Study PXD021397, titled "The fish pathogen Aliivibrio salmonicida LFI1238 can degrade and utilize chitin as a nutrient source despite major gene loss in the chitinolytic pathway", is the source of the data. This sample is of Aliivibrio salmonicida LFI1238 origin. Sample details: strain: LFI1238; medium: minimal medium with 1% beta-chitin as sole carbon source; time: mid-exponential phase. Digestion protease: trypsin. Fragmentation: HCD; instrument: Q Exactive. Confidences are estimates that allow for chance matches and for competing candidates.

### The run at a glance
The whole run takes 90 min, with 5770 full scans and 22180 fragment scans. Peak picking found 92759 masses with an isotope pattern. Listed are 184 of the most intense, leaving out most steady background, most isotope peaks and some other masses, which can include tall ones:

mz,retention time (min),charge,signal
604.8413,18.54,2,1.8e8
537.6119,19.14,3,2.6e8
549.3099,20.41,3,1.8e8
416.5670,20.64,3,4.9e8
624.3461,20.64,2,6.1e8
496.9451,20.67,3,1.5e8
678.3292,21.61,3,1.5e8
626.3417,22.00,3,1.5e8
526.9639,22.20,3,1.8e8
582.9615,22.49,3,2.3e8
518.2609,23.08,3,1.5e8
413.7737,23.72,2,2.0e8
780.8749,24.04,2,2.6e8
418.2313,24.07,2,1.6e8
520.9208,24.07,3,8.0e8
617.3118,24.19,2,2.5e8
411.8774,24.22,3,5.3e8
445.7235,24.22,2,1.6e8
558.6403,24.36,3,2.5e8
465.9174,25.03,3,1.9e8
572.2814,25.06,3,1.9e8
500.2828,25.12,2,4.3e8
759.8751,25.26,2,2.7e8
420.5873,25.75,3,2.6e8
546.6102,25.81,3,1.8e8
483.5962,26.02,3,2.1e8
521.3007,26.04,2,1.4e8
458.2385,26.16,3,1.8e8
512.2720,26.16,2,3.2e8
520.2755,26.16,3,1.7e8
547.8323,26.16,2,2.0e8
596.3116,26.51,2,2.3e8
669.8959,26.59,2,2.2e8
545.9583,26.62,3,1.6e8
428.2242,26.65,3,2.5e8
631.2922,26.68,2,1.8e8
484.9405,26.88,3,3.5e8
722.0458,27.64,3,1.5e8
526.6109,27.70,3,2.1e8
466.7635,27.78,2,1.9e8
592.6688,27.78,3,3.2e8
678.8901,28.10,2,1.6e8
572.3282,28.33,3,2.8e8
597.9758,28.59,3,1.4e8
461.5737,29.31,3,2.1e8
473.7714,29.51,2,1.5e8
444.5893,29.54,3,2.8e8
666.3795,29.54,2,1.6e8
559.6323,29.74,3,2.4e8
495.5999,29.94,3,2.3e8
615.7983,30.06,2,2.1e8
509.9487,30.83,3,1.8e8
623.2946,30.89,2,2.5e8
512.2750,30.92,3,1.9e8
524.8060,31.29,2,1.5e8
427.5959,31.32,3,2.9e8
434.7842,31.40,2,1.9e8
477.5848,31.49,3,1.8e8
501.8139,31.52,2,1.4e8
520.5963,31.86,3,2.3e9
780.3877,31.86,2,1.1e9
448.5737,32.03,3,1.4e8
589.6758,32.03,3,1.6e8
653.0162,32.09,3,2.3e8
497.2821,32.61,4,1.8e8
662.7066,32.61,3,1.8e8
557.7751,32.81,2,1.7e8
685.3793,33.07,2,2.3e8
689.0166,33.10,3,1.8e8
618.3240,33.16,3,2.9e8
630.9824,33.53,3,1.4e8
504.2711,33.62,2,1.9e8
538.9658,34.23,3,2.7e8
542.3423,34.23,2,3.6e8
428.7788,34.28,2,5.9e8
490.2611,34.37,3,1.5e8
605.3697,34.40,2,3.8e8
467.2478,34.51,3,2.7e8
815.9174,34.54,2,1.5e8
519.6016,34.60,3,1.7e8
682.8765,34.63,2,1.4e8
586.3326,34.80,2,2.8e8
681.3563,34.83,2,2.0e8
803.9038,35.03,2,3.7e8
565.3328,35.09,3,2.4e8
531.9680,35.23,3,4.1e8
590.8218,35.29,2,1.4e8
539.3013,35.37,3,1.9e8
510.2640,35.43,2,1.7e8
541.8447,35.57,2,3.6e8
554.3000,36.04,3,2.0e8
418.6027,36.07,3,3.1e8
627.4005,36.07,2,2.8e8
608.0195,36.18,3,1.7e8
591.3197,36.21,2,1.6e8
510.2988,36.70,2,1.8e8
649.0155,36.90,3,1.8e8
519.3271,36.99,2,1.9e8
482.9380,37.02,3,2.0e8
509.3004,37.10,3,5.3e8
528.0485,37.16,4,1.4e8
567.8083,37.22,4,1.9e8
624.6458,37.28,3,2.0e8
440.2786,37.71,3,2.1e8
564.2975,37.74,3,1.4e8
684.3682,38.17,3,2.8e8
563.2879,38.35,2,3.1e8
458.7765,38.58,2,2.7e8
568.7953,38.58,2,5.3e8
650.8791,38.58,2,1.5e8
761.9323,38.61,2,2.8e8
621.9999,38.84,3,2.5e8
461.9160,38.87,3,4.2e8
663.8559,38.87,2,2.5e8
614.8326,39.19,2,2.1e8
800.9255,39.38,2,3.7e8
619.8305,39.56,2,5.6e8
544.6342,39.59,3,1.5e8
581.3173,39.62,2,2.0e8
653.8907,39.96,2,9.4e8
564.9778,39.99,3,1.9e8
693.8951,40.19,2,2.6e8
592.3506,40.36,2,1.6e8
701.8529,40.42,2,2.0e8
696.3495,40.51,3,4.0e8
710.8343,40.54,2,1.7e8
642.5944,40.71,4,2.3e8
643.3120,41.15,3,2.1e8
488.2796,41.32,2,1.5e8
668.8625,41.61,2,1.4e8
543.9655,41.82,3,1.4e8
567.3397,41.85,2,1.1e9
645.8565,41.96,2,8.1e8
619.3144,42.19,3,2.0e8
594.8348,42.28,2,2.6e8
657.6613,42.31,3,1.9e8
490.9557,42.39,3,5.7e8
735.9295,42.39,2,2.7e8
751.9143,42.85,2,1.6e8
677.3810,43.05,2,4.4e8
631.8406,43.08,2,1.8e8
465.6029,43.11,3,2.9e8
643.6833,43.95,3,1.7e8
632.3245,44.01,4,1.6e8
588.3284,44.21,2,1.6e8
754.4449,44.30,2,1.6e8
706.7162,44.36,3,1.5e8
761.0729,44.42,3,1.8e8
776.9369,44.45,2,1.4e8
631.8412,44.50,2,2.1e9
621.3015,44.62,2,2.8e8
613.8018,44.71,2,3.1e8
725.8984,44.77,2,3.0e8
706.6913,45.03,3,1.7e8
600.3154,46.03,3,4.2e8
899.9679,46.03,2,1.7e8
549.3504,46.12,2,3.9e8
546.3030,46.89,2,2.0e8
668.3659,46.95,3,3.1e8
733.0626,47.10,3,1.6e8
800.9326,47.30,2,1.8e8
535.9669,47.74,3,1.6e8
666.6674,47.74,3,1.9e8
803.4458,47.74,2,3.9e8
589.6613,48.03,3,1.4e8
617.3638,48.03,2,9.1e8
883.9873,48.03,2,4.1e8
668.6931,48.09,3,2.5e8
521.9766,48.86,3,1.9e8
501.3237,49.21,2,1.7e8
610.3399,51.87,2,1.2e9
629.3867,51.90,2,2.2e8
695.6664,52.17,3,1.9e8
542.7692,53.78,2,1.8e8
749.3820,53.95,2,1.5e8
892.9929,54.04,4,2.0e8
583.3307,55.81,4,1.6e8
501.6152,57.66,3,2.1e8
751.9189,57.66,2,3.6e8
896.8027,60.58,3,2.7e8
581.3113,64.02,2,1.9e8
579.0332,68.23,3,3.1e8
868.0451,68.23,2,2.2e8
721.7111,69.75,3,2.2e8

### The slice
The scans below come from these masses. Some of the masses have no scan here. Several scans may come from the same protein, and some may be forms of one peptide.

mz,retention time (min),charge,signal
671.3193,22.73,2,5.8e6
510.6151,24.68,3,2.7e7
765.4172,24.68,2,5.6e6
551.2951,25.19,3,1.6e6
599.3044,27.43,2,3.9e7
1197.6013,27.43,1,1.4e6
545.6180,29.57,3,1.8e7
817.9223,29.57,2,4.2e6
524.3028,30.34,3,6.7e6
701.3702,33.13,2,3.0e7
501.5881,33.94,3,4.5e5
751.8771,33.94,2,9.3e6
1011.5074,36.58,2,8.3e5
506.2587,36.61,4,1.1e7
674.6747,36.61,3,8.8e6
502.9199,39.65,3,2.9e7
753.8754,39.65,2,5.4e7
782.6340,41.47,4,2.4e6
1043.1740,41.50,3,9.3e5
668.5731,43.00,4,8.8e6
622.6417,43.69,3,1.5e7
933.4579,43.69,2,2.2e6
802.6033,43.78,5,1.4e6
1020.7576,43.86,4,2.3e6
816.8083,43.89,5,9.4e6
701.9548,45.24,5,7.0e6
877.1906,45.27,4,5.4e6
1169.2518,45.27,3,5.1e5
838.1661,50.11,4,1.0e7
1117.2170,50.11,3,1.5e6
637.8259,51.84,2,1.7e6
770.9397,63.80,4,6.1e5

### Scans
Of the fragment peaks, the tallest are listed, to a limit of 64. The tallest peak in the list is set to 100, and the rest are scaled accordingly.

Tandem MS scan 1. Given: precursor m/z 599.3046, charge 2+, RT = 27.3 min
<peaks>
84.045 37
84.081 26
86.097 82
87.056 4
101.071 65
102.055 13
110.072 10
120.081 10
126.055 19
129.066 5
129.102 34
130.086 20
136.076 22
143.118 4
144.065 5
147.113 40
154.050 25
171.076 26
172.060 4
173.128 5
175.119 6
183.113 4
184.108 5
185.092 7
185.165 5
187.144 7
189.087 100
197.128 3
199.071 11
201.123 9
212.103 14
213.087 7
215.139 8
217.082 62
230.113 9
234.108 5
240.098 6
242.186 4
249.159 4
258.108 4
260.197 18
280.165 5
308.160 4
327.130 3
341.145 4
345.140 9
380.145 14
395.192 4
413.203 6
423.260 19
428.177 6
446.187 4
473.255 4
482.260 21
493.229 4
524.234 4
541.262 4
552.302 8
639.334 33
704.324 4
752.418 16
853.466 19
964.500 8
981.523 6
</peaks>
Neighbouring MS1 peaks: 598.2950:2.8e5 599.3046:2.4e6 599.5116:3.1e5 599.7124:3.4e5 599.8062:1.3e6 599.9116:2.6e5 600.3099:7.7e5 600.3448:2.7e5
Putative peptide: SEQTLSEYLK
Reliability: 99%
From: Carbamoyl phosphate synthase small chain (carA, B6ENC9)
Annotated peaks: a2 at 189.09, immonium L/I at 86.10, immonium Q at 101.07, b2 at 217.08, y1 at 147.11, immonium E-18 at 84.05, y1-18 at 129.10, y5 at 639.33, immonium K-17 at 84.08, immonium Y at 136.08, y8-18^2 at 482.26, y1-17 at 130.09, y7 at 853.47, y3 at 423.26, y2 at 260.20, y6 at 752.42, SEY internal at 380.15, QT-18 internal at 212.10, immonium E at 102.06, b2-18 at 199.07, QT internal at 230.11, LS internal at 201.12, b3 at 345.14, y4 at 552.30, TL internal at 215.14, y8-17 at 964.50, TL-28 internal at 187.14, EQ-18 internal at 240.10, y8 at 981.52, b4-18 at 428.18, LS-28 internal at 173.13, EQ internal at 258.11, b4 at 446.19, LS-18 internal at 183.11, LSEY internal at 493.23, b5-18 at 541.26, y2-18 at 242.19, TL-18 internal at 197.13, b3-18 at 327.13

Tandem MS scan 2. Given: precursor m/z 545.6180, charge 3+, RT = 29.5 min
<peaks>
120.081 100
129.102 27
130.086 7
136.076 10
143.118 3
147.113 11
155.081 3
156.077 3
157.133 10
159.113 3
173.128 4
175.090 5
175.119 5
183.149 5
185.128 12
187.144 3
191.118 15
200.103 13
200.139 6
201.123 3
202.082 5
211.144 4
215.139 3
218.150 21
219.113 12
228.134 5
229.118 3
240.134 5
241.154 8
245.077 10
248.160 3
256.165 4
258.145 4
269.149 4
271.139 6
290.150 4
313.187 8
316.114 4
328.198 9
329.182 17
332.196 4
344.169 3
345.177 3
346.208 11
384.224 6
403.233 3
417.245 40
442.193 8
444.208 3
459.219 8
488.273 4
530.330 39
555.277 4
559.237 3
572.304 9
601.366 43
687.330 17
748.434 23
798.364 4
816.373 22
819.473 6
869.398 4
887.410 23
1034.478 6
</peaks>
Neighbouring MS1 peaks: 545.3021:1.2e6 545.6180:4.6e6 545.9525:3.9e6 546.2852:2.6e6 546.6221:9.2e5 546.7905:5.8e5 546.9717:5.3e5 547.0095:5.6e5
Putative peptide: KESNLDEAFALAQAK
Reliability: 99%
From: Carbamoyl phosphate synthase small chain (carA, B6ENC9)
Annotated peaks: immonium F at 120.08, y6 at 601.37, y4 at 417.25, y5 at 530.33, y1-18 at 129.10, b8 at 887.41, y7 at 748.43, b7 at 816.37, y2 at 218.15, y3-17 at 329.18, b6 at 687.33, AF-28 internal at 191.12, AQ internal at 200.10, AL internal at 185.13, AF internal at 219.11, y1 at 147.11, y3 at 346.21, DE internal at 245.08, AL-28 internal at 157.13, b5 at 572.30, y3-18 at 328.20, b4-17 at 442.19, b4 at 459.22, LAQ internal at 313.19, y1-17 at 130.09, y2-18 at 200.14, AQA internal at 271.14, b9 at 1034.48, y8 at 819.47, ALAQ internal at 384.22, SN internal at 202.08, b2-18 at 240.13, NL internal at 228.13, b7-18 at 798.36, b8-18 at 869.40, ALA internal at 256.17, DEA internal at 316.11, FAL internal at 332.20, AFA internal at 290.15, b2 at 258.15, b5-17 at 555.28, y2-17 at 201.12, LD internal at 229.12, b6^2 at 344.17, b8^2 at 444.21, b3 at 345.18, AFAL internal at 403.23

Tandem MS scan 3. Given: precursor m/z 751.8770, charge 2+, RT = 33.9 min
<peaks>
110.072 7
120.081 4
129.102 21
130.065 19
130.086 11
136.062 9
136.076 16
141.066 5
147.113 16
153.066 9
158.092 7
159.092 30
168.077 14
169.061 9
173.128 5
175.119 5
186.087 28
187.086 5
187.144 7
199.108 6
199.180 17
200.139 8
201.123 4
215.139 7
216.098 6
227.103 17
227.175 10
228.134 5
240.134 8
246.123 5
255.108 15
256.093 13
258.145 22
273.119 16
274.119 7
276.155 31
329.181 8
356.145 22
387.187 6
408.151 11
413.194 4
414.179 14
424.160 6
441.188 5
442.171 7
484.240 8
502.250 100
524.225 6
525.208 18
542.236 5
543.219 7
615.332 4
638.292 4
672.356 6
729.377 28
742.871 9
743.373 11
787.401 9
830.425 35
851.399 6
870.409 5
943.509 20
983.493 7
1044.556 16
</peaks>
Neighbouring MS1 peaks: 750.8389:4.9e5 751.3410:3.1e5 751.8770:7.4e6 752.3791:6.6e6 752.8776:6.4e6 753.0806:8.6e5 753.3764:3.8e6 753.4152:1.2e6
Putative peptide: QGSWTLTGGLPEEK
Reliability: 99%
From: Carbamoyl phosphate synthase small chain (carA, B6ENC9)
Annotated peaks: y4 at 502.25, y8 at 830.43, y2 at 276.16, immonium W at 159.09, b2 at 186.09, y7 at 729.38, PEE internal at 356.15, y2-18 at 258.15, y1-18 at 129.10, y9 at 943.51, PE internal at 227.10, b3 at 273.12, y1 at 147.11, y10 at 1044.56, b3-18 at 255.11, b2-18 at 168.08, b3-17 at 256.09, y1-17 at 130.09, precursor-18^2 M+1 at 743.37, b2-17 at 169.06, precursor-18^2 at 742.87, y4-18 at 484.24, LTGG internal at 329.18, b10-18 at 983.49, SW internal at 274.12, a2 at 158.09, b5-17 at 543.22, TL-28 internal at 187.14, TL internal at 215.14, b4-17 at 442.17, PE-28 internal at 199.11, y6 at 672.36, TGG internal at 216.10, y3-18 at 387.19, b9-18 at 870.41, b4-18 at 441.19, SW-28 internal at 246.12, GGL internal at 228.13, b5-18 at 542.24, y5 at 615.33

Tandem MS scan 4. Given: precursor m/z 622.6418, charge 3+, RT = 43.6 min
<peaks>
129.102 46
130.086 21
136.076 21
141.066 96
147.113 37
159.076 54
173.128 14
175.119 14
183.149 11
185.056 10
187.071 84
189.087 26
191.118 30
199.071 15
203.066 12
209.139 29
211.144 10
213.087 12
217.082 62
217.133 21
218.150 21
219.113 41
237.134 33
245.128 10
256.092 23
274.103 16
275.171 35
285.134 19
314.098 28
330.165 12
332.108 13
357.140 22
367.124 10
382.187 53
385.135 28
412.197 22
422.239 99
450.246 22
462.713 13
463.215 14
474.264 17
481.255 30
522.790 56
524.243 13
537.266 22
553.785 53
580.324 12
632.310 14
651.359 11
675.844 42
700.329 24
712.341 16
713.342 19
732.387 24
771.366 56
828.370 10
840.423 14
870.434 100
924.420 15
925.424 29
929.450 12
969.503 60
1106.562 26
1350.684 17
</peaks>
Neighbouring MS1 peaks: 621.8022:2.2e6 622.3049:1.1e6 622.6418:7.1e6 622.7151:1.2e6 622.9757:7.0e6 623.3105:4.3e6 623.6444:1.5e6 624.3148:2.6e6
Putative peptide: ADSELPFHVVAYDFGAK
Reliability: 99%
From: Carbamoyl phosphate synthase small chain (carA, B6ENC9)
Annotated peaks: y8 at 870.43, y4 at 422.24, b2 at 187.07, SE internal at 217.08, y9 at 969.50, y7 at 771.37, a2 at 159.08, PFH internal at 382.19, y10^2 at 553.79, y1-18 at 129.10, y12^2 at 675.84, y1 at 147.11, y3 at 275.17, HV internal at 237.13, PFHV internal at 481.26, HV-28 internal at 209.14, b4-18 at 385.14, DSE-18 internal at 314.10, SE-28 internal at 189.09, y10 at 1106.56, y6 at 700.33, y13^2 at 732.39, b3-18 at 256.09, y5 at 537.27, y1-17 at 130.09, y2 at 218.15, PF-28 internal at 217.13, immonium Y at 136.08, FH internal at 285.13, y12 at 1350.68, b3 at 274.10, SE-18 internal at 199.07, y15^2 at 840.42, DSE internal at 332.11, PFHVV internal at 580.32, DS internal at 203.07, SEL internal at 330.17, LP-28 internal at 183.15, PFHVVA internal at 651.36, LP internal at 211.14, PF internal at 245.13, DS-18 internal at 185.06

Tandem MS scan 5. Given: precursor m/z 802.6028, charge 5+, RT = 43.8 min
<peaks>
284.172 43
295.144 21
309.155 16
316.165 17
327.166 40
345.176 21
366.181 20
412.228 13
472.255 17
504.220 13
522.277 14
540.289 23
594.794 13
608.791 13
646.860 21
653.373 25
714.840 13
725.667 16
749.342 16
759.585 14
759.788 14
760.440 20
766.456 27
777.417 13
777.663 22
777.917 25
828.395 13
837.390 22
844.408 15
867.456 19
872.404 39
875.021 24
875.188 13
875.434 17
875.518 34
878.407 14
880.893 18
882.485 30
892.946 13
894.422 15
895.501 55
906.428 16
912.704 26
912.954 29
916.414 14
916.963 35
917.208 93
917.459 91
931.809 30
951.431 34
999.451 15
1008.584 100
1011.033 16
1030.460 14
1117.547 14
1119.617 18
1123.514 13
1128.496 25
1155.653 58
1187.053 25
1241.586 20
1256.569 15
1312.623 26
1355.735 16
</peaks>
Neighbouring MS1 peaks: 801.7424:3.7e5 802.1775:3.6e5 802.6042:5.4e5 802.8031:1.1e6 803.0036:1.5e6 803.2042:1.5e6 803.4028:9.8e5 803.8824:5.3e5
Putative peptide: TDKPAFSFQGHPEASPGPHDAAPLFNHFIELIQQHK
Reliability: 90%
From: Carbamoyl phosphate synthase small chain (carA, B6ENC9)
Annotated peaks: y8 at 1008.58, y9 at 1155.65, y7 at 895.50, y2 at 284.17, b3-18 at 327.17, y25^3 at 931.81, y14^2 at 882.49, y6 at 766.46, y5 at 653.37, y4 at 540.29, b3 at 345.18, y10^2 at 646.86, PAF internal at 316.17, PLFN internal at 472.26, b22^3 at 749.34, b21^3 at 725.67, b26^3 at 906.43, y17^2 at 1011.03, y4-18 at 522.28, b22^2 at 1123.51, y12^2 at 777.42, y3 at 412.23, PGPHD internal at 504.22, b11^2 at 608.79

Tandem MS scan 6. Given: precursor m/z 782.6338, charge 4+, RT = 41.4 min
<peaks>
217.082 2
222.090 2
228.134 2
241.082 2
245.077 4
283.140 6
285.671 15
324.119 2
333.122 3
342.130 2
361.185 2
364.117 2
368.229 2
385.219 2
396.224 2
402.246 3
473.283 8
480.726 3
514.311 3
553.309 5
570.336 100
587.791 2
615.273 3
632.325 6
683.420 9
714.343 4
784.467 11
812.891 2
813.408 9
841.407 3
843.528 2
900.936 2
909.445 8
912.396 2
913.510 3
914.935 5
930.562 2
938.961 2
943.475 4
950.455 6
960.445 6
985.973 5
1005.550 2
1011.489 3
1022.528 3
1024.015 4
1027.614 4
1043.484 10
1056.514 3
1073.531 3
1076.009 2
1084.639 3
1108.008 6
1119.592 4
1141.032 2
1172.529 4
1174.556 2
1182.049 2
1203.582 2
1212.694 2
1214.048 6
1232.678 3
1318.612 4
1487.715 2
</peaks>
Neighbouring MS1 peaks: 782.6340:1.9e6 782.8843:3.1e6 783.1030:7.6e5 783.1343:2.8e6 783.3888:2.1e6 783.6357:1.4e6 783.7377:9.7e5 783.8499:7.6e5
Putative peptide: DLDRDVVM[Oxidation]ITAQNHGFAADEETLPANLR
Reliability: 99%
From: Carbamoyl phosphate synthase small chain (carA, B6ENC9)
Annotated peaks: y5 at 570.34, y5^2 at 285.67, y7 at 784.47, b19^2 at 1043.48, b7 at 813.41, y6 at 683.42, y4 at 473.28, b22-18^2 at 1214.05, b20^2 at 1108.01, b17^2 at 950.46, b8 at 960.45, PAN internal at 283.14, b16^2 at 914.94, y5-17 at 553.31, b18^2 at 985.97, b6 at 714.34, DE internal at 245.08, b21^2 at 1172.53, b9 at 1073.53, y3 at 402.25, b8^2 at 480.73, b5 at 615.27, y8 at 913.51, b15^2 at 841.41, LPAN internal at 396.22, b10^2 at 587.79, DE-28 internal at 217.08, NL internal at 228.13, b14^2 at 812.89, b13 at 1487.72, y3-17 at 385.22

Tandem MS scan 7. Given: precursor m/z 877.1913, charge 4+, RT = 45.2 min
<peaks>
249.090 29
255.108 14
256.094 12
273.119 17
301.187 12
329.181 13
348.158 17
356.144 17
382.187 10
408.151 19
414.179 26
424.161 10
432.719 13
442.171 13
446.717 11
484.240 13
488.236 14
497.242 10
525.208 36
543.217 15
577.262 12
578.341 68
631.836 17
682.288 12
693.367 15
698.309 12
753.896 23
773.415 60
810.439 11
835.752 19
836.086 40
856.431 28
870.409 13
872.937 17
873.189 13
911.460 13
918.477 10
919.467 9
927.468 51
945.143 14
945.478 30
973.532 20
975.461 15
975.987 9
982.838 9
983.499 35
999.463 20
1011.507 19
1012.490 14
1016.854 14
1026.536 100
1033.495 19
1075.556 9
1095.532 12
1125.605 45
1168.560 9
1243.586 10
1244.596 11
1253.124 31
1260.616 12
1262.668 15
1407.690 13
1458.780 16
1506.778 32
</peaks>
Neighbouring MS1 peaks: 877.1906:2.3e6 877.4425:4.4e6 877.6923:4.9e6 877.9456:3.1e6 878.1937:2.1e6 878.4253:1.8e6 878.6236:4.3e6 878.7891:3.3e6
Putative peptide: QGSWTLTGGLPEEKADSELPFHVVAYDFGAKR
Reliability: 99%
From: Carbamoyl phosphate synthase small chain (carA, B6ENC9)
Annotated peaks: y9 at 1026.54, y5 at 578.34, y8 at 927.47, y10 at 1125.61, y22^3 M+1 at 836.09, b10-18 at 983.50, y13 at 1506.78, y22^2 at 1253.12, y26^3 M+1 at 945.48, y7 at 856.43, y13^2 at 753.90, y18^2 at 1011.51, y22^3 at 835.75, PEE internal at 356.14, y11^2 at 631.84, b3 at 273.12, precursor-17^4 at 872.94, b5-17 at 543.22, y11 at 1262.67, y6 at 693.37, b3-18 at 255.11, y26^3 at 945.14, precursor-17^4 M+1 at 873.19, b4-17 at 442.17, PEEK internal at 484.24, y25^3 at 911.46, b9-18 at 870.41, EKA internal at 329.18, b3-17 at 256.09, y14^2 at 810.44, PFH internal at 382.19, y16^2 at 918.48, y19^2 at 1075.56, y17^2 at 975.99, y27^3 at 982.84
Likely interfering peptide: TM[Oxidation]VFNINTLQWDEK/2 at m/z 877.92, with b2 at 249.09, b3 at 348.16, y4 at 577.26, y8 at 1033.50, y10 at 1260.62, y11 at 1407.69

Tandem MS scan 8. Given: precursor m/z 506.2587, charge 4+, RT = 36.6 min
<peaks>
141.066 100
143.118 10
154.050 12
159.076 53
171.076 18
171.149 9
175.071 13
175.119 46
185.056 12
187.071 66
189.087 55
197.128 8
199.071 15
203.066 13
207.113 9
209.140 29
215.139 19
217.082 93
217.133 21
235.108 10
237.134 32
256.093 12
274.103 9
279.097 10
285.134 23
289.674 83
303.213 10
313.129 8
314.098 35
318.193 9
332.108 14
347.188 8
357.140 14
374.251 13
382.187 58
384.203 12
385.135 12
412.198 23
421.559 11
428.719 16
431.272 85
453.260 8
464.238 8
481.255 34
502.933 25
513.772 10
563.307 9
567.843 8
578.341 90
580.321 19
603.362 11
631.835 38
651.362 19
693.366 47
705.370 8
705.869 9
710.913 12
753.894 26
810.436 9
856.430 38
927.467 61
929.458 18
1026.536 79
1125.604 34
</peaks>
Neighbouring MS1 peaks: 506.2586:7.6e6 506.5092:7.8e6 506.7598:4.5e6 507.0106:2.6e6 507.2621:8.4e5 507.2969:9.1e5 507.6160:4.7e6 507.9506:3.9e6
Against scan 4, the neutral mass is about 156.10 Da heavier. Recurring here: that scan's b2 and b3. Moved by the same mass: that scan's y1 to 303.21 (y2 here), y2 to 374.25 (y3 here), y3 to 431.27 (y4 here), y4 to 578.34 (y5 here), y5 to 693.37 (y6 here).
Putative peptide: ADSELPFHVVAYDFGAKR
Reliability: 99%
From: Carbamoyl phosphate synthase small chain (carA, B6ENC9)
Annotated peaks: SE internal at 217.08, y5 at 578.34, y4 at 431.27, y5^2 at 289.67, y9 at 1026.54, b2 at 187.07, y8 at 927.47, PFH internal at 382.19, SE-28 internal at 189.09, a2 at 159.08, y6 at 693.37, y1 at 175.12, y11^2 at 631.84, y7 at 856.43, DSE-18 internal at 314.10, PFHV internal at 481.26, y10 at 1125.60, HV internal at 237.13, HV-28 internal at 209.14, y13^2 at 753.89, y13^3 at 502.93, FH internal at 285.13, PFHVV internal at 580.32, PFHVVA internal at 651.36, y7^2 at 428.72, SE-18 internal at 199.07, DSE internal at 332.11, DS-28 internal at 175.07, DS internal at 203.07, y3 at 374.25, DS-18 internal at 185.06, FHV internal at 384.20, b3-18 at 256.09, b4-18 at 385.14, y11^3 at 421.56, AY internal at 235.11, y9^2 at 513.77, y2 at 303.21, YD internal at 279.10, b3 at 274.10, y14^2 at 810.44, AY-28 internal at 207.11, y12^2 M+1 at 705.87, y10^2 at 563.31, y8^2 at 464.24, y12^2 at 705.37, y6^2 at 347.19

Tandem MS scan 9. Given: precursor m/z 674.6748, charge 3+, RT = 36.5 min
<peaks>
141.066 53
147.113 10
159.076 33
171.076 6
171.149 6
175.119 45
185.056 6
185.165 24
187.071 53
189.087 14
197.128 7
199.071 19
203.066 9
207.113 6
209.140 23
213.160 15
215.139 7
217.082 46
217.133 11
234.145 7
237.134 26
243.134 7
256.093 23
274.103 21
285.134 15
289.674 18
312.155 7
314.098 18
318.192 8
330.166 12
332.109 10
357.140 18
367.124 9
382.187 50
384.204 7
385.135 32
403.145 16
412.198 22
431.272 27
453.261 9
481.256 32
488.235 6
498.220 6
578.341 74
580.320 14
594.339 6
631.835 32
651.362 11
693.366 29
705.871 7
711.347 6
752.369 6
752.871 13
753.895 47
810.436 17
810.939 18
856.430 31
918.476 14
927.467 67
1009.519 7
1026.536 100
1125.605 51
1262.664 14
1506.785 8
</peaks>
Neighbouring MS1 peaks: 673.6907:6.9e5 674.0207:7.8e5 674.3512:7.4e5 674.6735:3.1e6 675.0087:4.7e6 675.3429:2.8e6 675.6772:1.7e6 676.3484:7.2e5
The same neutral mass as scan 8, in a different charge state and at about the same time. Shared peaks include that scan's y6, y7, y8, y9, y10, y11^2, y13^2 and y14^2.
Putative peptide: ADSELPFHVVAYDFGAKR
Reliability: 99%
From: Carbamoyl phosphate synthase small chain (carA, B6ENC9)
Annotated peaks: y9 at 1026.54, y5 at 578.34, y8 at 927.47, b2 at 187.07, y10 at 1125.61, PFH internal at 382.19, y13^2 at 753.90, SE internal at 217.08, y1 at 175.12, a2 at 159.08, b4-18 at 385.14, PFHV internal at 481.26, y11^2 at 631.84, y7 at 856.43, y6 at 693.37, y4 at 431.27, HV internal at 237.13, HV-28 internal at 209.14, b3-18 at 256.09, b3 at 274.10, SE-18 internal at 199.07, DSE-18 internal at 314.10, y14^2 M+1 at 810.94, y5^2 at 289.67, y14^2 at 810.44, b4 at 403.15, FH internal at 285.13, y11 at 1262.66, SE-28 internal at 189.09, y16^2 at 918.48, PFHVV internal at 580.32, SEL internal at 330.17, PFHVVA internal at 651.36, DSE internal at 332.11, DS internal at 203.07, y13 at 1506.79, FHV internal at 384.20, SEL-18 internal at 312.16, y9-17 at 1009.52, EL-28 internal at 215.14, EL internal at 243.13, DS-18 internal at 185.06, b5-18 at 498.22

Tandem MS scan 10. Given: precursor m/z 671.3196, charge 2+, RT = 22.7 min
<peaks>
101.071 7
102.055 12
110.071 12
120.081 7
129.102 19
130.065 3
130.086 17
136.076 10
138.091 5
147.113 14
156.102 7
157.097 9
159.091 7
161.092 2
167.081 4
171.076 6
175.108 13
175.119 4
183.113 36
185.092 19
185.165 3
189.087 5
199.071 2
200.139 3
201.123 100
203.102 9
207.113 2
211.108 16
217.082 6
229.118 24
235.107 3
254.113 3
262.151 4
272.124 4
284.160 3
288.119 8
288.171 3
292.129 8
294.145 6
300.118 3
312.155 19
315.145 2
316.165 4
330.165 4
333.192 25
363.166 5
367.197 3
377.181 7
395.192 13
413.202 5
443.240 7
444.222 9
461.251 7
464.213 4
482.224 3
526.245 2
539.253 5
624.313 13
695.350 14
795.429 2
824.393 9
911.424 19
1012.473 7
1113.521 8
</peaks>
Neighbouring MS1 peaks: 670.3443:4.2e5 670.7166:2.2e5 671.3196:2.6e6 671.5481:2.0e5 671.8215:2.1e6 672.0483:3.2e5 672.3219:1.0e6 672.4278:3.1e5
Putative peptide: EVTTSEAYQWK
Reliability: 99%
From: Carbamoyl phosphate synthase small chain (carA, B6ENC9)
Annotated peaks: a2 at 201.12, y2 at 333.19, b2 at 229.12, TT-18 internal at 185.09, y7 at 911.42, b3-18 at 312.16, y1-18 at 129.10, y1-17 at 130.09, b2-18 at 211.11, y1 at 147.11, y5 at 695.35, TT-28 internal at 175.11, y4 at 624.31, a1 at 102.06, immonium Y at 136.08, y3-17 at 444.22, TT internal at 203.10, y6 at 824.39, YQ internal at 292.13, y9 at 1113.52, SEA internal at 288.12, y8 at 1012.47, y3-18 at 443.24, immonium Q at 101.07, immonium W at 159.09, y3 at 461.25, TS-18 internal at 171.08, SE internal at 217.08, TS internal at 189.09, b4-18 at 413.20, AYQ internal at 363.17, b3 at 330.17, y2-17 at 316.17, AY internal at 235.11, TS-28 internal at 161.09, AY-28 internal at 207.11, QW internal at 315.15, SE-18 internal at 199.07

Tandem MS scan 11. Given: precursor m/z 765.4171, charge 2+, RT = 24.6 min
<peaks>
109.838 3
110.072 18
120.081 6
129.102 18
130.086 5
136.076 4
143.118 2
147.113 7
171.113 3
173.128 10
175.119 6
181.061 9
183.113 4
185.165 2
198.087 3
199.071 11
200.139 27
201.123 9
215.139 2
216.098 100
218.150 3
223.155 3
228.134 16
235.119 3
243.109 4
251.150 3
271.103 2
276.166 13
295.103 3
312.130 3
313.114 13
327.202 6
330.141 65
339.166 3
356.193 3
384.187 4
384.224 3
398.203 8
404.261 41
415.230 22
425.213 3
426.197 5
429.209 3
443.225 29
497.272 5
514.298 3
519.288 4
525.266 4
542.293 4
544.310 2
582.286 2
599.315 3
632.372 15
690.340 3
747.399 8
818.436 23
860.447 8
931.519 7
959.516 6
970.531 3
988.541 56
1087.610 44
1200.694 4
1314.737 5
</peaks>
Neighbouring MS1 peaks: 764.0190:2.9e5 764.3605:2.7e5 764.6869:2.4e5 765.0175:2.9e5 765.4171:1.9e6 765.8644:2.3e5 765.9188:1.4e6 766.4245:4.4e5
Putative peptide: SQNIVGIADIDTRK
Reliability: 99%
From: Carbamoyl phosphate synthase small chain (carA, B6ENC9)
Annotated peaks: b2 at 216.10, b3 at 330.14, y9 at 988.54, y10 at 1087.61, y3 at 404.26, b4 at 443.23, NI-28 internal at 200.14, y7 at 818.44, a4 at 415.23, y1-18 at 129.10, NI internal at 228.13, y5 at 632.37, b3-17 at 313.11, b2-17 at 199.07, y6 at 747.40, y8 at 931.52, y1 at 147.11, NIV internal at 327.20, y12 at 1314.74, y1-17 at 130.09, b4-17 at 426.20, y11 at 1200.69, y4 at 519.29, b5 at 542.29, b5-17 at 525.27, QN internal at 243.11, GI internal at 171.11, b2-18 at 198.09, b4-18 at 425.21, b3-18 at 312.13, QNI internal at 356.19, y9-18 at 970.53, b6 at 599.32, a5 at 514.30, NIVG internal at 384.22, GI-28 internal at 143.12, y10^2 at 544.31, b6-17 at 582.29

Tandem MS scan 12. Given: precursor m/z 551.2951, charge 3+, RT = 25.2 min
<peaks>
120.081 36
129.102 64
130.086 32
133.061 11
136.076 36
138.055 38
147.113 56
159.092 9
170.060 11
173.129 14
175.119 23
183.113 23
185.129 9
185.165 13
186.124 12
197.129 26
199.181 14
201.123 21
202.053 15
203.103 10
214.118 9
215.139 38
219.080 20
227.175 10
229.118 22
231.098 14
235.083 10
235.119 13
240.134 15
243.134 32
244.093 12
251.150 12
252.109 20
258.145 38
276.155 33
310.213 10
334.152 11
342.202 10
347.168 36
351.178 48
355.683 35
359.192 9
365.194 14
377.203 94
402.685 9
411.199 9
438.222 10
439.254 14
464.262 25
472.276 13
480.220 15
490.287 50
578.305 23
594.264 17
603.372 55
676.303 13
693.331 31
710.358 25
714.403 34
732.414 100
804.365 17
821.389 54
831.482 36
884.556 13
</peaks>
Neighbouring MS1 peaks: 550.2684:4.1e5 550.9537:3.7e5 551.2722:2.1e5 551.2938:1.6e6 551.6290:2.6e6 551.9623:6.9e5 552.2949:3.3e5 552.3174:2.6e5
Putative peptide: VNHLNDQVELLTEK
Reliability: 99%
From: Membrane protein (VSAL_II0435, B6ER59)
Annotated peaks: y6 at 732.41, y3 at 377.20, y1-18 at 129.10, y1 at 147.11, y5 at 603.37, b7 at 821.39, y4 at 490.29, b3 at 351.18, LT internal at 215.14, y2-18 at 258.15, b6^2 at 347.17, y7 at 831.48, y6-18 at 714.40, y2 at 276.16, EL internal at 243.13, y1-17 at 130.09, b6 at 693.33, LT-18 internal at 197.13, b4 at 464.26, b5 at 578.31, VE internal at 229.12, VE-28 internal at 201.12, NH internal at 252.11, b7-17 at 804.37, HLND internal at 480.22, TE internal at 231.10, LL-28 internal at 199.18, NHL internal at 365.19, y4-18 at 472.28, b6-17 at 676.30, HL internal at 251.15, a2 at 186.12, DQ internal at 244.09, b3-17 at 334.15, VEL internal at 342.20, TE-28 internal at 203.10, LL internal at 227.18, b7-17^2 at 402.69, y3-18 at 359.19, b7^2 at 411.20, b2 at 214.12

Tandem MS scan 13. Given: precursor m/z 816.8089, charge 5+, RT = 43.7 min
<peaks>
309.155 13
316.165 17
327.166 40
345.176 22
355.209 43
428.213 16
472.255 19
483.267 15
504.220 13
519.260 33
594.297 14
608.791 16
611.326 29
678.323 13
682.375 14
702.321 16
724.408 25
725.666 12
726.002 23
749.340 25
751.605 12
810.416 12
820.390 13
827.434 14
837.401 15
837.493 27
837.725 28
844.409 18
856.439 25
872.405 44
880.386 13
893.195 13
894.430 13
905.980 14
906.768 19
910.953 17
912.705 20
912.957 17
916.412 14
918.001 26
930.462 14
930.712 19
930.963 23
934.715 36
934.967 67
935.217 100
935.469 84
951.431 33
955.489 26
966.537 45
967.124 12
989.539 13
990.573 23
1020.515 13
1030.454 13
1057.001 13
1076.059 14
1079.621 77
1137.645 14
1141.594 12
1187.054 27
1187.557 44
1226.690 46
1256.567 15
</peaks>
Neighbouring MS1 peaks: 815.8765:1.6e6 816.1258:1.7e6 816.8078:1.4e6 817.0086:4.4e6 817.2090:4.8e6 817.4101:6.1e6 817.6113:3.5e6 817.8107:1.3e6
Relative to scan 5, this peptide measures about 71.03 Da heavier. Shared peaks include that scan's b3, b11^2, b21^3 and b22^3. Moved by the same mass: that scan's y2 to 355.21 (y3 here), y3 to 483.27 (y4 here), y4 to 611.33 (y5 here), y5 to 724.41 (y6 here), y6 to 837.49 (y7 here).
Putative peptide: TDKPAFSFQGHPEASPGPHDAAPLFNHFIELIQQHKA
Reliability: 90%
From: Carbamoyl phosphate synthase small chain (carA, B6ENC9)
Annotated peaks: y9 at 1079.62, y10 at 1226.69, y8 at 966.54, y3 at 355.21, b3-18 at 327.17, y5 at 611.33, y7 at 837.49, y15^2 at 918.00, y26^3 at 955.49, y6 at 724.41, b22^3 at 749.34, y23^3 at 856.44, b21^3 M+1 at 726.00, b3 at 345.18, PLFN internal at 472.26, PAF internal at 316.17, b11^2 at 608.79, y4 at 483.27, y22^3 at 827.43, y11^2 at 682.38, y5-17 at 594.30, PAFSFQ internal at 678.32, b8 at 894.43, PGPHD internal at 504.22, b21^3 at 725.67

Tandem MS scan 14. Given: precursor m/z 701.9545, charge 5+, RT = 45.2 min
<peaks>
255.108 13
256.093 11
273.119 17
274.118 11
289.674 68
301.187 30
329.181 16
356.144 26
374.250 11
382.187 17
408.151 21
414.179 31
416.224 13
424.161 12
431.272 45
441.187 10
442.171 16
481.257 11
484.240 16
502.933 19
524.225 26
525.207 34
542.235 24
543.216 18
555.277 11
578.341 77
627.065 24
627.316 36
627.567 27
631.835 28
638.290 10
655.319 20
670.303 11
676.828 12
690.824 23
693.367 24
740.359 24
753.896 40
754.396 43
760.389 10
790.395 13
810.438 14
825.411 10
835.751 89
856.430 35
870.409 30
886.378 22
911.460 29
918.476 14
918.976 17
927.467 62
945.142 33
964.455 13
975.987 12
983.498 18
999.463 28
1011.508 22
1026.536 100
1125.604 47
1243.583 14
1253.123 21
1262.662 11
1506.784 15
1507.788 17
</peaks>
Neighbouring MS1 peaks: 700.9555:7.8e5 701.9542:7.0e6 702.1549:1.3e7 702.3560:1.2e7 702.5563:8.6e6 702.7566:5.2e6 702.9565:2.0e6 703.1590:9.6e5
The same neutral mass as scan 7, in a different charge state and at about the same time. The peaks in common include scan 7's y14^2, y16^2, y17^2, y18^2, y22^2, y22^3, y25^3 and y26^3.
Putative peptide: QGSWTLTGGLPEEKADSELPFHVVAYDFGAKR
Reliability: 99%
From: Carbamoyl phosphate synthase small chain (carA, B6ENC9)
Annotated peaks: y9 at 1026.54, y22^3 at 835.75, y5 at 578.34, y5^2 at 289.67, y8 at 927.47, y10 at 1125.60, y4 at 431.27, y13^2 M+1 at 754.40, y13^2 at 753.90, y7 at 856.43, y26^3 at 945.14, b9-18 at 870.41, y25^3 at 911.46, y11^2 at 631.84, PEE internal at 356.14, y6 at 693.37, b5-18 at 542.24, y18^2 at 1011.51, y22^2 at 1253.12, b6-18 at 655.32, y13^3 at 502.93, b10-18 at 983.50, b5-17 at 543.22, y16^2 M+1 at 918.98, b3 at 273.12, y13 M+1 at 1507.79, PFH internal at 382.19, EKA internal at 329.18, b4-17 at 442.17, PEEK internal at 484.24, y13 at 1506.78, y14^2 at 810.44, y16^2 at 918.48, b3-18 at 255.11, y17^2 at 975.99, PFHV internal at 481.26, b3-17 at 256.09, y11 at 1262.66, PEEKAD internal at 670.30, SW internal at 274.12, y3 at 374.25, PEEKA internal at 555.28, y20^3 at 760.39, b4-18 at 441.19

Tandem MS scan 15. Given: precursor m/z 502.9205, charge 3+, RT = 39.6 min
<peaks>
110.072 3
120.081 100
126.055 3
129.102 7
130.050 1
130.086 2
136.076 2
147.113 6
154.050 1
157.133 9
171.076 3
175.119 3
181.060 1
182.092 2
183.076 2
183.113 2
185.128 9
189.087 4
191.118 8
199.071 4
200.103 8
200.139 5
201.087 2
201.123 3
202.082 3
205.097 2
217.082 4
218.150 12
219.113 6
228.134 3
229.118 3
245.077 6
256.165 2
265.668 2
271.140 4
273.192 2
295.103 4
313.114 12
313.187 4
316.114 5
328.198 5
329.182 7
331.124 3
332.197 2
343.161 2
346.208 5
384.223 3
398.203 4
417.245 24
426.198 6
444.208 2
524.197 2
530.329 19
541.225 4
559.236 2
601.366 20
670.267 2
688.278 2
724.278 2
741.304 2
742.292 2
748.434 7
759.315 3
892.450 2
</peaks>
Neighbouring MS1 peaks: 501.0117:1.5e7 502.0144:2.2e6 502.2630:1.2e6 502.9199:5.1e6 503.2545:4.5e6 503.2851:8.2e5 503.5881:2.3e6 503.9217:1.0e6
Against scan 2, this peptide measures about 128.09 Da lighter. Shared peaks include scan 2's y1, y2, y3, y4, y5, y6 and y7. Shifted by that mass: scan 2's b3 to 217.08 (b2 here), b4 to 331.12 (b3 here), b5 to 444.21 (b4 here), b6 to 559.24 (b5 here), b7 to 688.28 (b6 here).
Putative peptide: ESNLDEAFALAQAK
Reliability: 99%
From: Carbamoyl phosphate synthase small chain (carA, B6ENC9)
Annotated peaks: immonium F at 120.08, y4 at 417.25, y6 at 601.37, y5 at 530.33, y2 at 218.15, b3-18 at 313.11, AL-28 internal at 157.13, AL internal at 185.13, AQ internal at 200.10, AF-28 internal at 191.12, y1-18 at 129.10, y3-17 at 329.18, y7 at 748.43, b4-18 at 426.20, AF internal at 219.11, DE internal at 245.08, y1 at 147.11, y3 at 346.21, y3-18 at 328.20, y2-18 at 200.14, DEA internal at 316.11, b2 at 217.08, LAQ internal at 313.19, a2 at 189.09, b5-18 at 541.23, b2-18 at 199.07, AQA internal at 271.14, b3 at 331.12, b7 at 759.32, ALAQ internal at 384.22, NL internal at 228.13, SN internal at 202.08, LD internal at 229.12, y2-17 at 201.12, y1-17 at 130.09, EA internal at 201.09, EA-18 internal at 183.08, b6-18 at 670.27, b6 at 688.28, ALA internal at 256.17, b7-17 at 742.29, b5 at 559.24, b4 at 444.21, NLD internal at 343.16, y5^2 at 265.67, FAL internal at 332.20, b7-18 at 741.30

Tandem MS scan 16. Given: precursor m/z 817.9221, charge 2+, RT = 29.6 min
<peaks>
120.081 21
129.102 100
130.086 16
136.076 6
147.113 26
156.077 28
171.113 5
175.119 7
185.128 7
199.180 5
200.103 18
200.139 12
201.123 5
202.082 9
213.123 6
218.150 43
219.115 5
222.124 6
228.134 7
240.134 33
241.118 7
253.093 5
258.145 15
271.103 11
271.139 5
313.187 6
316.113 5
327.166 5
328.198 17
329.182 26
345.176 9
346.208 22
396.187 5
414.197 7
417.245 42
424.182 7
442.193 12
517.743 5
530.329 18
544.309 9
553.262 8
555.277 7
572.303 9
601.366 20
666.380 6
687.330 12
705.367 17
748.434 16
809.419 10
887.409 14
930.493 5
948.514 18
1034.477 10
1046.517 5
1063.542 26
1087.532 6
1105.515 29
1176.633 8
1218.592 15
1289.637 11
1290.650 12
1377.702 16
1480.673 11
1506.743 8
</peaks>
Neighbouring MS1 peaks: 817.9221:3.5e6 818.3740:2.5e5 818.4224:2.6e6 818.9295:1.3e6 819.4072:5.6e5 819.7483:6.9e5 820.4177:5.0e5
Same neutral mass as scan 2, in a different charge state and at about the same time. The peaks in common include scan 2's b9, y1, y2, y3, y4, y5, y6 and y7.
Putative peptide: KESNLDEAFALAQAK
Reliability: 99%
From: Carbamoyl phosphate synthase small chain (carA, B6ENC9)
Annotated peaks: y1-18 at 129.10, y2 at 218.15, y4 at 417.25, b2-18 at 240.13, b10 at 1105.52, y10 at 1063.54, y3-17 at 329.18, y1 at 147.11, y3 at 346.21, immonium F at 120.08, y6 at 601.37, y5 at 530.33, y9 at 948.51, AQ internal at 200.10, y3-18 at 328.20, y7 at 748.43, y13 at 1377.70, y1-17 at 130.09, b11 at 1218.59, b2 at 258.15, b8 at 887.41, b4-17 at 442.19, b12 M+1 at 1290.65, y2-18 at 200.14, b6 at 687.33, b12 at 1289.64, b9 at 1034.48, b3 at 345.18, SN internal at 202.08, b5 at 572.30, a5 at 544.31, y11 at 1176.63, b10^2 at 553.26, y14 at 1506.74, AL internal at 185.13, NL internal at 228.13, b5-17 at 555.28, b2-17 at 241.12, LAQ internal at 313.19, y10-17 at 1046.52, y2-17 at 201.12, AF internal at 219.12, DEA internal at 316.11, AQA internal at 271.14, b9^2 at 517.74, b3-18 at 327.17

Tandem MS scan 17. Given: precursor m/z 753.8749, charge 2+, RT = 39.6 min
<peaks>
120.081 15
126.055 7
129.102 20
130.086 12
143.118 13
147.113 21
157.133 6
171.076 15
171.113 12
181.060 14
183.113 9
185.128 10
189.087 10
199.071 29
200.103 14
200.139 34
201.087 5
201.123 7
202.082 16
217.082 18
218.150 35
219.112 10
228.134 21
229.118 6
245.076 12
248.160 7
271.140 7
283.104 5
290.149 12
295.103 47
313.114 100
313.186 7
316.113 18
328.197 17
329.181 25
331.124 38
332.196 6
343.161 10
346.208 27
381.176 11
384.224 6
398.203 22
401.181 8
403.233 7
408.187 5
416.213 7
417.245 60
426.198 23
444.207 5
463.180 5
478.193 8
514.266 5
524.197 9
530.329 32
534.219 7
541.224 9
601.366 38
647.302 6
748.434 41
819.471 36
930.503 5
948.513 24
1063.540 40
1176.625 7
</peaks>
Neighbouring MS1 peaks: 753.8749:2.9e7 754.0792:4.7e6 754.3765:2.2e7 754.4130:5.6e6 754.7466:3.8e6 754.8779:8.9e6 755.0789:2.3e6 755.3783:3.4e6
Same neutral mass as scan 15, in a different charge state and at about the same time. Recurring here: scan 15's b4, y1, y2, y3, y4, y5, y6 and y7.
Putative peptide: ESNLDEAFALAQAK
Reliability: 99%
From: Carbamoyl phosphate synthase small chain (carA, B6ENC9)
Annotated peaks: b3-18 at 313.11, y4 at 417.25, y7 at 748.43, y10 at 1063.54, b3 at 331.12, y6 at 601.37, y8 at 819.47, y2 at 218.15, y2-18 at 200.14, y5 at 530.33, b2-18 at 199.07, y3 at 346.21, y3-17 at 329.18, y9 at 948.51, b4-18 at 426.20, NL internal at 228.13, y1 at 147.11, y1-18 at 129.10, b2 at 217.08, DEA internal at 316.11, y3-18 at 328.20, SN internal at 202.08, immonium F at 120.08, AQ internal at 200.10, AFA internal at 290.15, DE internal at 245.08, y1-17 at 130.09, NLD internal at 343.16, AF internal at 219.11, AL internal at 185.13, a2 at 189.09, b5-18 at 541.22, y2-17 at 201.12, y11 at 1176.63, a4 at 416.21, AQA internal at 271.14, AFAL internal at 403.23, LAQ internal at 313.19, ALAQ internal at 384.22, FAL internal at 332.20, LD internal at 229.12, AL-28 internal at 157.13, y9-18 at 930.50, DEAF internal at 463.18, b4 at 444.21, EA internal at 201.09

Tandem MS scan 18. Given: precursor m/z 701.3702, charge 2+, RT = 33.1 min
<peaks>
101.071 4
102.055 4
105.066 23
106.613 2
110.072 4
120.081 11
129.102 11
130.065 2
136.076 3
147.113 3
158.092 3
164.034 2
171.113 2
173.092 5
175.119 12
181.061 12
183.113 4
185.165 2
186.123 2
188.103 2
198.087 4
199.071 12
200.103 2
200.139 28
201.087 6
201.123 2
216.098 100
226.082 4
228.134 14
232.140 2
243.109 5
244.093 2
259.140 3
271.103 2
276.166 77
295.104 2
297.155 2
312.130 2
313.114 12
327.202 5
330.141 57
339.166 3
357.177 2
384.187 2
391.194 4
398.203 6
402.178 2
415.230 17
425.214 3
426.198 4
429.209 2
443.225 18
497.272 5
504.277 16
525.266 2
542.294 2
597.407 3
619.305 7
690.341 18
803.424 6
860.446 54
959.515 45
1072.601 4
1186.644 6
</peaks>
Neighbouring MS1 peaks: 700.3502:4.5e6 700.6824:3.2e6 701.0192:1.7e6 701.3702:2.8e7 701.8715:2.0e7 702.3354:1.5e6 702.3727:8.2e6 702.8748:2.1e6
Against scan 11, the neutral mass is about 128.09 Da lighter. Recurring here: that scan's b2, b3, b4 and b5. Moved by the same mass: scan 11's y3 to 276.17 (y2 here), y4 to 391.19 (y3 here), y5 to 504.28 (y4 here), y6 to 619.31 (y5 here), y7 to 690.34 (y6 here).
Putative peptide: SQNIVGIADIDTR
Reliability: 99%
From: Carbamoyl phosphate synthase small chain (carA, B6ENC9)
Annotated peaks: b2 at 216.10, y2 at 276.17, b3 at 330.14, y8 at 860.45, y9 at 959.52, NI-28 internal at 200.14, b4 at 443.23, y6 at 690.34, a4 at 415.23, y4 at 504.28, NI internal at 228.13, b2-17 at 199.07, b3-17 at 313.11, y1 at 175.12, y5 at 619.31, y11 at 1186.64, y7 at 803.42, QN internal at 243.11, NIV internal at 327.20, y10 at 1072.60, immonium Q at 101.07, y3 at 391.19, b4-17 at 426.20, b2-18 at 198.09, y1-17 at 158.09, y2-17 at 259.14, b4-18 at 425.21, b3-18 at 312.13, b5-17 at 525.27, GIAD internal at 357.18, a2 at 188.10, GI internal at 171.11, b5 at 542.29

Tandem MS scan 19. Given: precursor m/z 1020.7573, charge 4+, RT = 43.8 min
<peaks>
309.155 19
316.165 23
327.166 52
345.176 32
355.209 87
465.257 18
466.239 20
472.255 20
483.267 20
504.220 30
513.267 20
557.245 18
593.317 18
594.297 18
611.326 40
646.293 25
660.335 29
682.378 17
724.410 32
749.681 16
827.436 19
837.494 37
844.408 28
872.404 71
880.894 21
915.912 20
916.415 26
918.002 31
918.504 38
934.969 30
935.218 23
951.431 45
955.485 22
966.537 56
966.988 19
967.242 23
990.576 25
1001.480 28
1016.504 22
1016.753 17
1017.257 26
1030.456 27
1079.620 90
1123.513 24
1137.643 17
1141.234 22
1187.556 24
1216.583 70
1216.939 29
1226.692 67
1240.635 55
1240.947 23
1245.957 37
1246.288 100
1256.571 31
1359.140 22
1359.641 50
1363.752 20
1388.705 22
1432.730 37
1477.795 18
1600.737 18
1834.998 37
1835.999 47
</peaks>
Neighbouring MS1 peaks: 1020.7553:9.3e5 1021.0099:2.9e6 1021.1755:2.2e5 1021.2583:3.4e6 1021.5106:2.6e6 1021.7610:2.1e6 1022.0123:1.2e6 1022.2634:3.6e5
Same neutral mass as scan 13, at another charge and at about the same time. Recurring here: scan 13's y7, y8, y9, y10, y11^2, y15^2, y22^3 and y26^3.
Putative peptide: TDKPAFSFQGHPEASPGPHDAAPLFNHFIELIQQHKA
Reliability: 90%
From: Carbamoyl phosphate synthase small chain (carA, B6ENC9)
Annotated peaks: y34^3 M+1 at 1246.29, y9 at 1079.62, y3 at 355.21, b11 at 1216.58, y10 at 1226.69, y8 at 966.54, y22^2 at 1240.64, b3-18 at 327.17, b26^2 M+1 at 1359.64, y15 M+1 at 1836.00, y5 at 611.33, y15^2 M+1 at 918.50, y15 at 1835.00, y26^2 at 1432.73, y7 at 837.49, y34^3 at 1245.96, y6 at 724.41, b3 at 345.18, y15^2 at 918.00, PGPHD internal at 504.22, b6 at 660.34, b22^2 at 1123.51, PAF internal at 316.17, precursor-17^4 at 1016.50, b26^2 at 1359.14, y26^3 at 955.49, b5 at 513.27, y11 at 1363.75, y4 at 483.27, y4-17 at 466.24, PLFN internal at 472.26, y22^3 at 827.44, y12 at 1477.80, y5-17 at 594.30, b15 at 1600.74, y4-18 at 465.26, precursor-17^4 M+1 at 1016.75, y11^2 at 682.38

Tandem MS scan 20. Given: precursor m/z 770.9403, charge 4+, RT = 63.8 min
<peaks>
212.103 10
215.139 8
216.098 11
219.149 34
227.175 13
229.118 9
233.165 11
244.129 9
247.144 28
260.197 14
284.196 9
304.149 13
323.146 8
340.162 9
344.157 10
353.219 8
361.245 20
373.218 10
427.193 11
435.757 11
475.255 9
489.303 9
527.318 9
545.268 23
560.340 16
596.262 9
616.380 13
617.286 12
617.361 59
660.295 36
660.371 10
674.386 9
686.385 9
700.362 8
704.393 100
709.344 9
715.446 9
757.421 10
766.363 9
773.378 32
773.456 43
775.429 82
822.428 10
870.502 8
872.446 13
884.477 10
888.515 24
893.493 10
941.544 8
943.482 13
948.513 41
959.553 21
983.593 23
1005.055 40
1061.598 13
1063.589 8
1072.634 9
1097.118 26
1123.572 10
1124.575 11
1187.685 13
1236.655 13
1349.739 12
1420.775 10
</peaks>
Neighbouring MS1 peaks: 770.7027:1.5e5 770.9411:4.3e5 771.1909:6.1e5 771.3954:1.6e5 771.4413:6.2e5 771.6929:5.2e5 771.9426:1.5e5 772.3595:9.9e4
Putative peptide: VFLDKGLPIFGIC[Carbamidomethyl]LGHQILALASGAQTIK
Reliability: 99%
From: Carbamoyl phosphate synthase small chain (carA, B6ENC9)
Annotated peaks: y7 at 704.39, y8 at 775.43, y6 at 617.36, b7 at 773.46, b17^2 at 948.51, b18^2 at 1005.06, a2 at 219.15, b2 at 247.14, b20^2 at 1097.12, y9 at 888.52, b9 at 983.59, y10 at 959.55, y3 at 361.25, y5 at 560.34, y2 at 260.20, b19^2 at 1061.60, b11 at 1187.69, IL internal at 227.18, b8^2 at 435.76, ASG internal at 216.10, SGAQ internal at 344.16, b6 at 660.37, y8-18 at 757.42, b16^2 at 884.48, y4 at 489.30, LD internal at 229.12, y11 at 1072.63, y7-18 at 686.39, b4 at 475.26, DK internal at 244.13, TI internal at 215.14, GHQ internal at 323.15, b8 at 870.50, y10-18 at 941.54

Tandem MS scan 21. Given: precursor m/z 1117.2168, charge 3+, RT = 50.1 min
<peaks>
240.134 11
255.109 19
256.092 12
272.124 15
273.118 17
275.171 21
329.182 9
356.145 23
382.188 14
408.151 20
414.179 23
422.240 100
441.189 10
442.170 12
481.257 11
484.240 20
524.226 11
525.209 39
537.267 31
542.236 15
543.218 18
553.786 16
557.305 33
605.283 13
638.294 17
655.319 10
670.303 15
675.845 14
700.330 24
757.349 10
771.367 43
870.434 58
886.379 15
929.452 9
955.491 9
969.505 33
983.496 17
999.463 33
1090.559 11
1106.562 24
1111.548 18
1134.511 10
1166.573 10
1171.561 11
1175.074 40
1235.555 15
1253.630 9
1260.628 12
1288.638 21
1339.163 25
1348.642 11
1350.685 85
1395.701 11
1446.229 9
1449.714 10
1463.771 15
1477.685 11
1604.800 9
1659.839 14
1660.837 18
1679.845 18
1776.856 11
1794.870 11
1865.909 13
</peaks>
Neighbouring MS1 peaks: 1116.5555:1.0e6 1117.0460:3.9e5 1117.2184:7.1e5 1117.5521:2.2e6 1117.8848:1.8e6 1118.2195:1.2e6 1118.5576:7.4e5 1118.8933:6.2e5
Compared with scan 7, the neutral mass is about 156.11 Da lighter. Recurring here: that scan's b3. Moved by the same mass: scan 7's y5 to 422.24 (y4 here), y6 to 537.27 (y5 here), y7 to 700.33 (y6 here), y8 to 771.37 (y7 here), y9 to 870.43 (y8 here).
Putative peptide: QGSWTLTGGLPEEKADSELPFHVVAYDFGAK
Reliability: 99%
From: Carbamoyl phosphate synthase small chain (carA, B6ENC9)
Annotated peaks: y4 at 422.24, y12 at 1350.69, y8 at 870.43, y7 at 771.37, y21^2 at 1175.07, y9 at 969.51, y5 at 537.27, y25^2 at 1339.16, y6 at 700.33, y10 at 1106.56, PEE internal at 356.15, y3 at 275.17, y24^2 at 1288.64, PEEK internal at 484.24, b3-18 at 255.11, b5-17 at 543.22, y15 at 1679.85, precursor-17^3 at 1111.55, b3 at 273.12, b10-18 at 983.50, y10^2 at 553.79, y13 at 1463.77, PEEKAD internal at 670.30, b5-18 at 542.24, y12^2 at 675.85, PFH internal at 382.19, y17 at 1865.91, b3-17 at 256.09, b4-17 at 442.17, y26^2 at 1395.70, y16-18 at 1776.86, y16 at 1794.87, PFHV internal at 481.26, b6-18 at 655.32, b7-17 at 757.35, b4-18 at 441.19, EKA internal at 329.18, y27^2 at 1446.23, y11 at 1253.63

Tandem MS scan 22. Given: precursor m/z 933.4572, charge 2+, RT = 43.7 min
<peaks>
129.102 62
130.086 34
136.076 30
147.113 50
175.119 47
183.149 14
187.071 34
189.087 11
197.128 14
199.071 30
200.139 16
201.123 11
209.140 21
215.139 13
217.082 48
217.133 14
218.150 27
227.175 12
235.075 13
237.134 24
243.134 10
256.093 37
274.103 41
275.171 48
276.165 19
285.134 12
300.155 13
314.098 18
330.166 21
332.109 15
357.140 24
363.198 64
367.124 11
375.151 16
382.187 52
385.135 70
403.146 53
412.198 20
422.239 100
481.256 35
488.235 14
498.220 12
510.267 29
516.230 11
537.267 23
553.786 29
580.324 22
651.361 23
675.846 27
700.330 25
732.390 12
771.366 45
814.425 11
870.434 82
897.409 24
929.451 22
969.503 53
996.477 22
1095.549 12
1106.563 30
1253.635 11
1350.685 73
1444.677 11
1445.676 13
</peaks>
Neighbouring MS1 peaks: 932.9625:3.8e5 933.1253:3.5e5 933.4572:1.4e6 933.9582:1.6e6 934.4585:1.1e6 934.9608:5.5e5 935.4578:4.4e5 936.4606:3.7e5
The same neutral mass as scan 4, at another charge and at about the same time. The peaks in common include scan 4's y7, y8, y9, y10, y10^2, y12, y12^2 and y13^2.
Putative peptide: ADSELPFHVVAYDFGAK
Reliability: 99%
From: Carbamoyl phosphate synthase small chain (carA, B6ENC9)
Annotated peaks: y4 at 422.24, y8 at 870.43, y12 at 1350.69, b4-18 at 385.14, y1-18 at 129.10, y9 at 969.50, b4 at 403.15, PFH internal at 382.19, y1 at 147.11, SE internal at 217.08, y3 at 275.17, y7 at 771.37, b3 at 274.10, b3-18 at 256.09, PFHV internal at 481.26, y1-17 at 130.09, b2 at 187.07, y10 at 1106.56, SE-18 internal at 199.07, immonium Y at 136.08, y10^2 at 553.79, y12^2 at 675.85, y2 at 218.15, y6 at 700.33, b8 at 897.41, HV internal at 237.13, PFHVVA internal at 651.36, y5 at 537.27, PFHVV internal at 580.32, b9 at 996.48, SEL internal at 330.17, HV-28 internal at 209.14, DSE-18 internal at 314.10, a4 at 375.15, y2-18 at 200.14, DSE internal at 332.11, a5 at 488.24, b13 M+1 at 1445.68, EL-28 internal at 215.14, b10 at 1095.55, FH internal at 285.13, b5-18 at 498.22, y13^2 at 732.39, y11 at 1253.64, y2-17 at 201.12, b13 at 1444.68, b5 at 516.23, SE-28 internal at 189.09, EL internal at 243.13

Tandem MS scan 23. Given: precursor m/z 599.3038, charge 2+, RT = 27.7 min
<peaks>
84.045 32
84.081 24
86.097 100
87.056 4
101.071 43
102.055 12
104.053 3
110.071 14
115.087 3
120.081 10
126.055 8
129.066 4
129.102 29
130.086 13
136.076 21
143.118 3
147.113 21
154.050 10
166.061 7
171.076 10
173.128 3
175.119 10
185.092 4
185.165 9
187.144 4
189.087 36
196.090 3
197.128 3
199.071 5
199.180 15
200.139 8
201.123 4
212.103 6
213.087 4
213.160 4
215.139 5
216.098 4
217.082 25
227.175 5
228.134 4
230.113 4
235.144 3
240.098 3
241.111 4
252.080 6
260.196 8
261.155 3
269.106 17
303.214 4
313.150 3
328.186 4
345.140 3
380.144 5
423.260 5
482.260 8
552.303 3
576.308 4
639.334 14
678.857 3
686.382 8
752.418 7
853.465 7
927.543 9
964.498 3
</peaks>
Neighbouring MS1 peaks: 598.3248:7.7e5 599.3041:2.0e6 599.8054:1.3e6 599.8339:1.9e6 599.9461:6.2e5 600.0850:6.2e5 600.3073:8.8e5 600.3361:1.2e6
Same precursor as scan 1 and at about the same time. Recurring here: scan 1's b3, y1, y2, y3, y4, y5, y6 and y7.
Putative peptide: SEQTLSEYLK
Reliability: 99%
From: Carbamoyl phosphate synthase small chain (carA, B6ENC9)
Annotated peaks: immonium L/I at 86.10, immonium Q at 101.07, a2 at 189.09, immonium E-18 at 84.05, y1-18 at 129.10, b2 at 217.08, immonium K-17 at 84.08, immonium Y at 136.08, y1 at 147.11, y5 at 639.33, y1-17 at 130.09, immonium E at 102.06, y8-18^2 at 482.26, y2 at 260.20, y6 at 752.42, y7 at 853.47, QT-18 internal at 212.10, y3 at 423.26, b2-18 at 199.07, TL internal at 215.14, SEY internal at 380.14, LS internal at 201.12, QT internal at 230.11, TL-28 internal at 187.14, y8-17 at 964.50, LS-28 internal at 173.13, b3 at 345.14, y4 at 552.30, TL-18 internal at 197.13

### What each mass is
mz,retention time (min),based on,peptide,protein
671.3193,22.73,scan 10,EVTTSEAYQWK,carA
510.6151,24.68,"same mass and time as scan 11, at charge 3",SQNIVGIADIDTRK,carA
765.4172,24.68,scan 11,SQNIVGIADIDTRK,carA
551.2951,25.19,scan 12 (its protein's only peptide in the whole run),VNHLNDQVELLTEK,Membrane protein (B6ER59) (rests on one peptide)
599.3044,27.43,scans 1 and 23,SEQTLSEYLK,carA
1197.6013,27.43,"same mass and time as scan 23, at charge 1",SEQTLSEYLK,carA
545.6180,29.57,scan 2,KESNLDEAFALAQAK,carA
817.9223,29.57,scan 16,KESNLDEAFALAQAK,carA
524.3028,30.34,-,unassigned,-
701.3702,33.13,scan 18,SQNIVGIADIDTR,carA
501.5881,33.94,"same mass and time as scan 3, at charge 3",QGSWTLTGGLPEEK,carA
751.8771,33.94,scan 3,QGSWTLTGGLPEEK,carA
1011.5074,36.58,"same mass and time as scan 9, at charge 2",ADSELPFHVVAYDFGAKR,carA
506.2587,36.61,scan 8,ADSELPFHVVAYDFGAKR,carA
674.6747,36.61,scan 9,ADSELPFHVVAYDFGAKR,carA
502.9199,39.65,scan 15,ESNLDEAFALAQAK,carA
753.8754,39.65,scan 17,ESNLDEAFALAQAK,carA
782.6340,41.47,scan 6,DLDRDVVM[Oxidation]ITAQNHGFAADEETLPANLR,carA
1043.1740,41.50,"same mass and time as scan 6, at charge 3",DLDRDVVM[Oxidation]ITAQNHGFAADEETLPANLR,carA
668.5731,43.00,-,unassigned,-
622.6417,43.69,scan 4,ADSELPFHVVAYDFGAK,carA
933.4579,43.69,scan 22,ADSELPFHVVAYDFGAK,carA
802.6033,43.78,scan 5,TDKPAFSFQGHPEASPGPHDAAPLFNHFIELIQQHK,carA
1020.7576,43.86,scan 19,TDKPAFSFQGHPEASPGPHDAAPLFNHFIELIQQHKA,carA
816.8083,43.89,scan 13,TDKPAFSFQGHPEASPGPHDAAPLFNHFIELIQQHKA,carA
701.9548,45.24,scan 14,QGSWTLTGGLPEEKADSELPFHVVAYDFGAKR,carA
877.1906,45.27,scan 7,QGSWTLTGGLPEEKADSELPFHVVAYDFGAKR,carA
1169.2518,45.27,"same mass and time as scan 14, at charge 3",QGSWTLTGGLPEEKADSELPFHVVAYDFGAKR,carA
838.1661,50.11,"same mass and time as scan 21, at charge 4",QGSWTLTGGLPEEKADSELPFHVVAYDFGAK,carA
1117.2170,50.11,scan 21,QGSWTLTGGLPEEKADSELPFHVVAYDFGAK,carA
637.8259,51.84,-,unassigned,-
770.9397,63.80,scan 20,VFLDKGLPIFGIC[Carbamidomethyl]LGHQILALASGAQTIK,carA

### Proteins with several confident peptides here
- Scans 1, 2, 3, 4, 5, 6, 7, 8, 9, 10, 11, 13, 14, 15, 16, 17, 18, 19, 20, 21, 22 and 23: 15 peptides of Carbamoyl phosphate synthase small chain (carA, B6ENC9). These scans cover residues 94-117, 139-153, 166-208, 262-290, 304-331 and 348-384 of its 384 residues.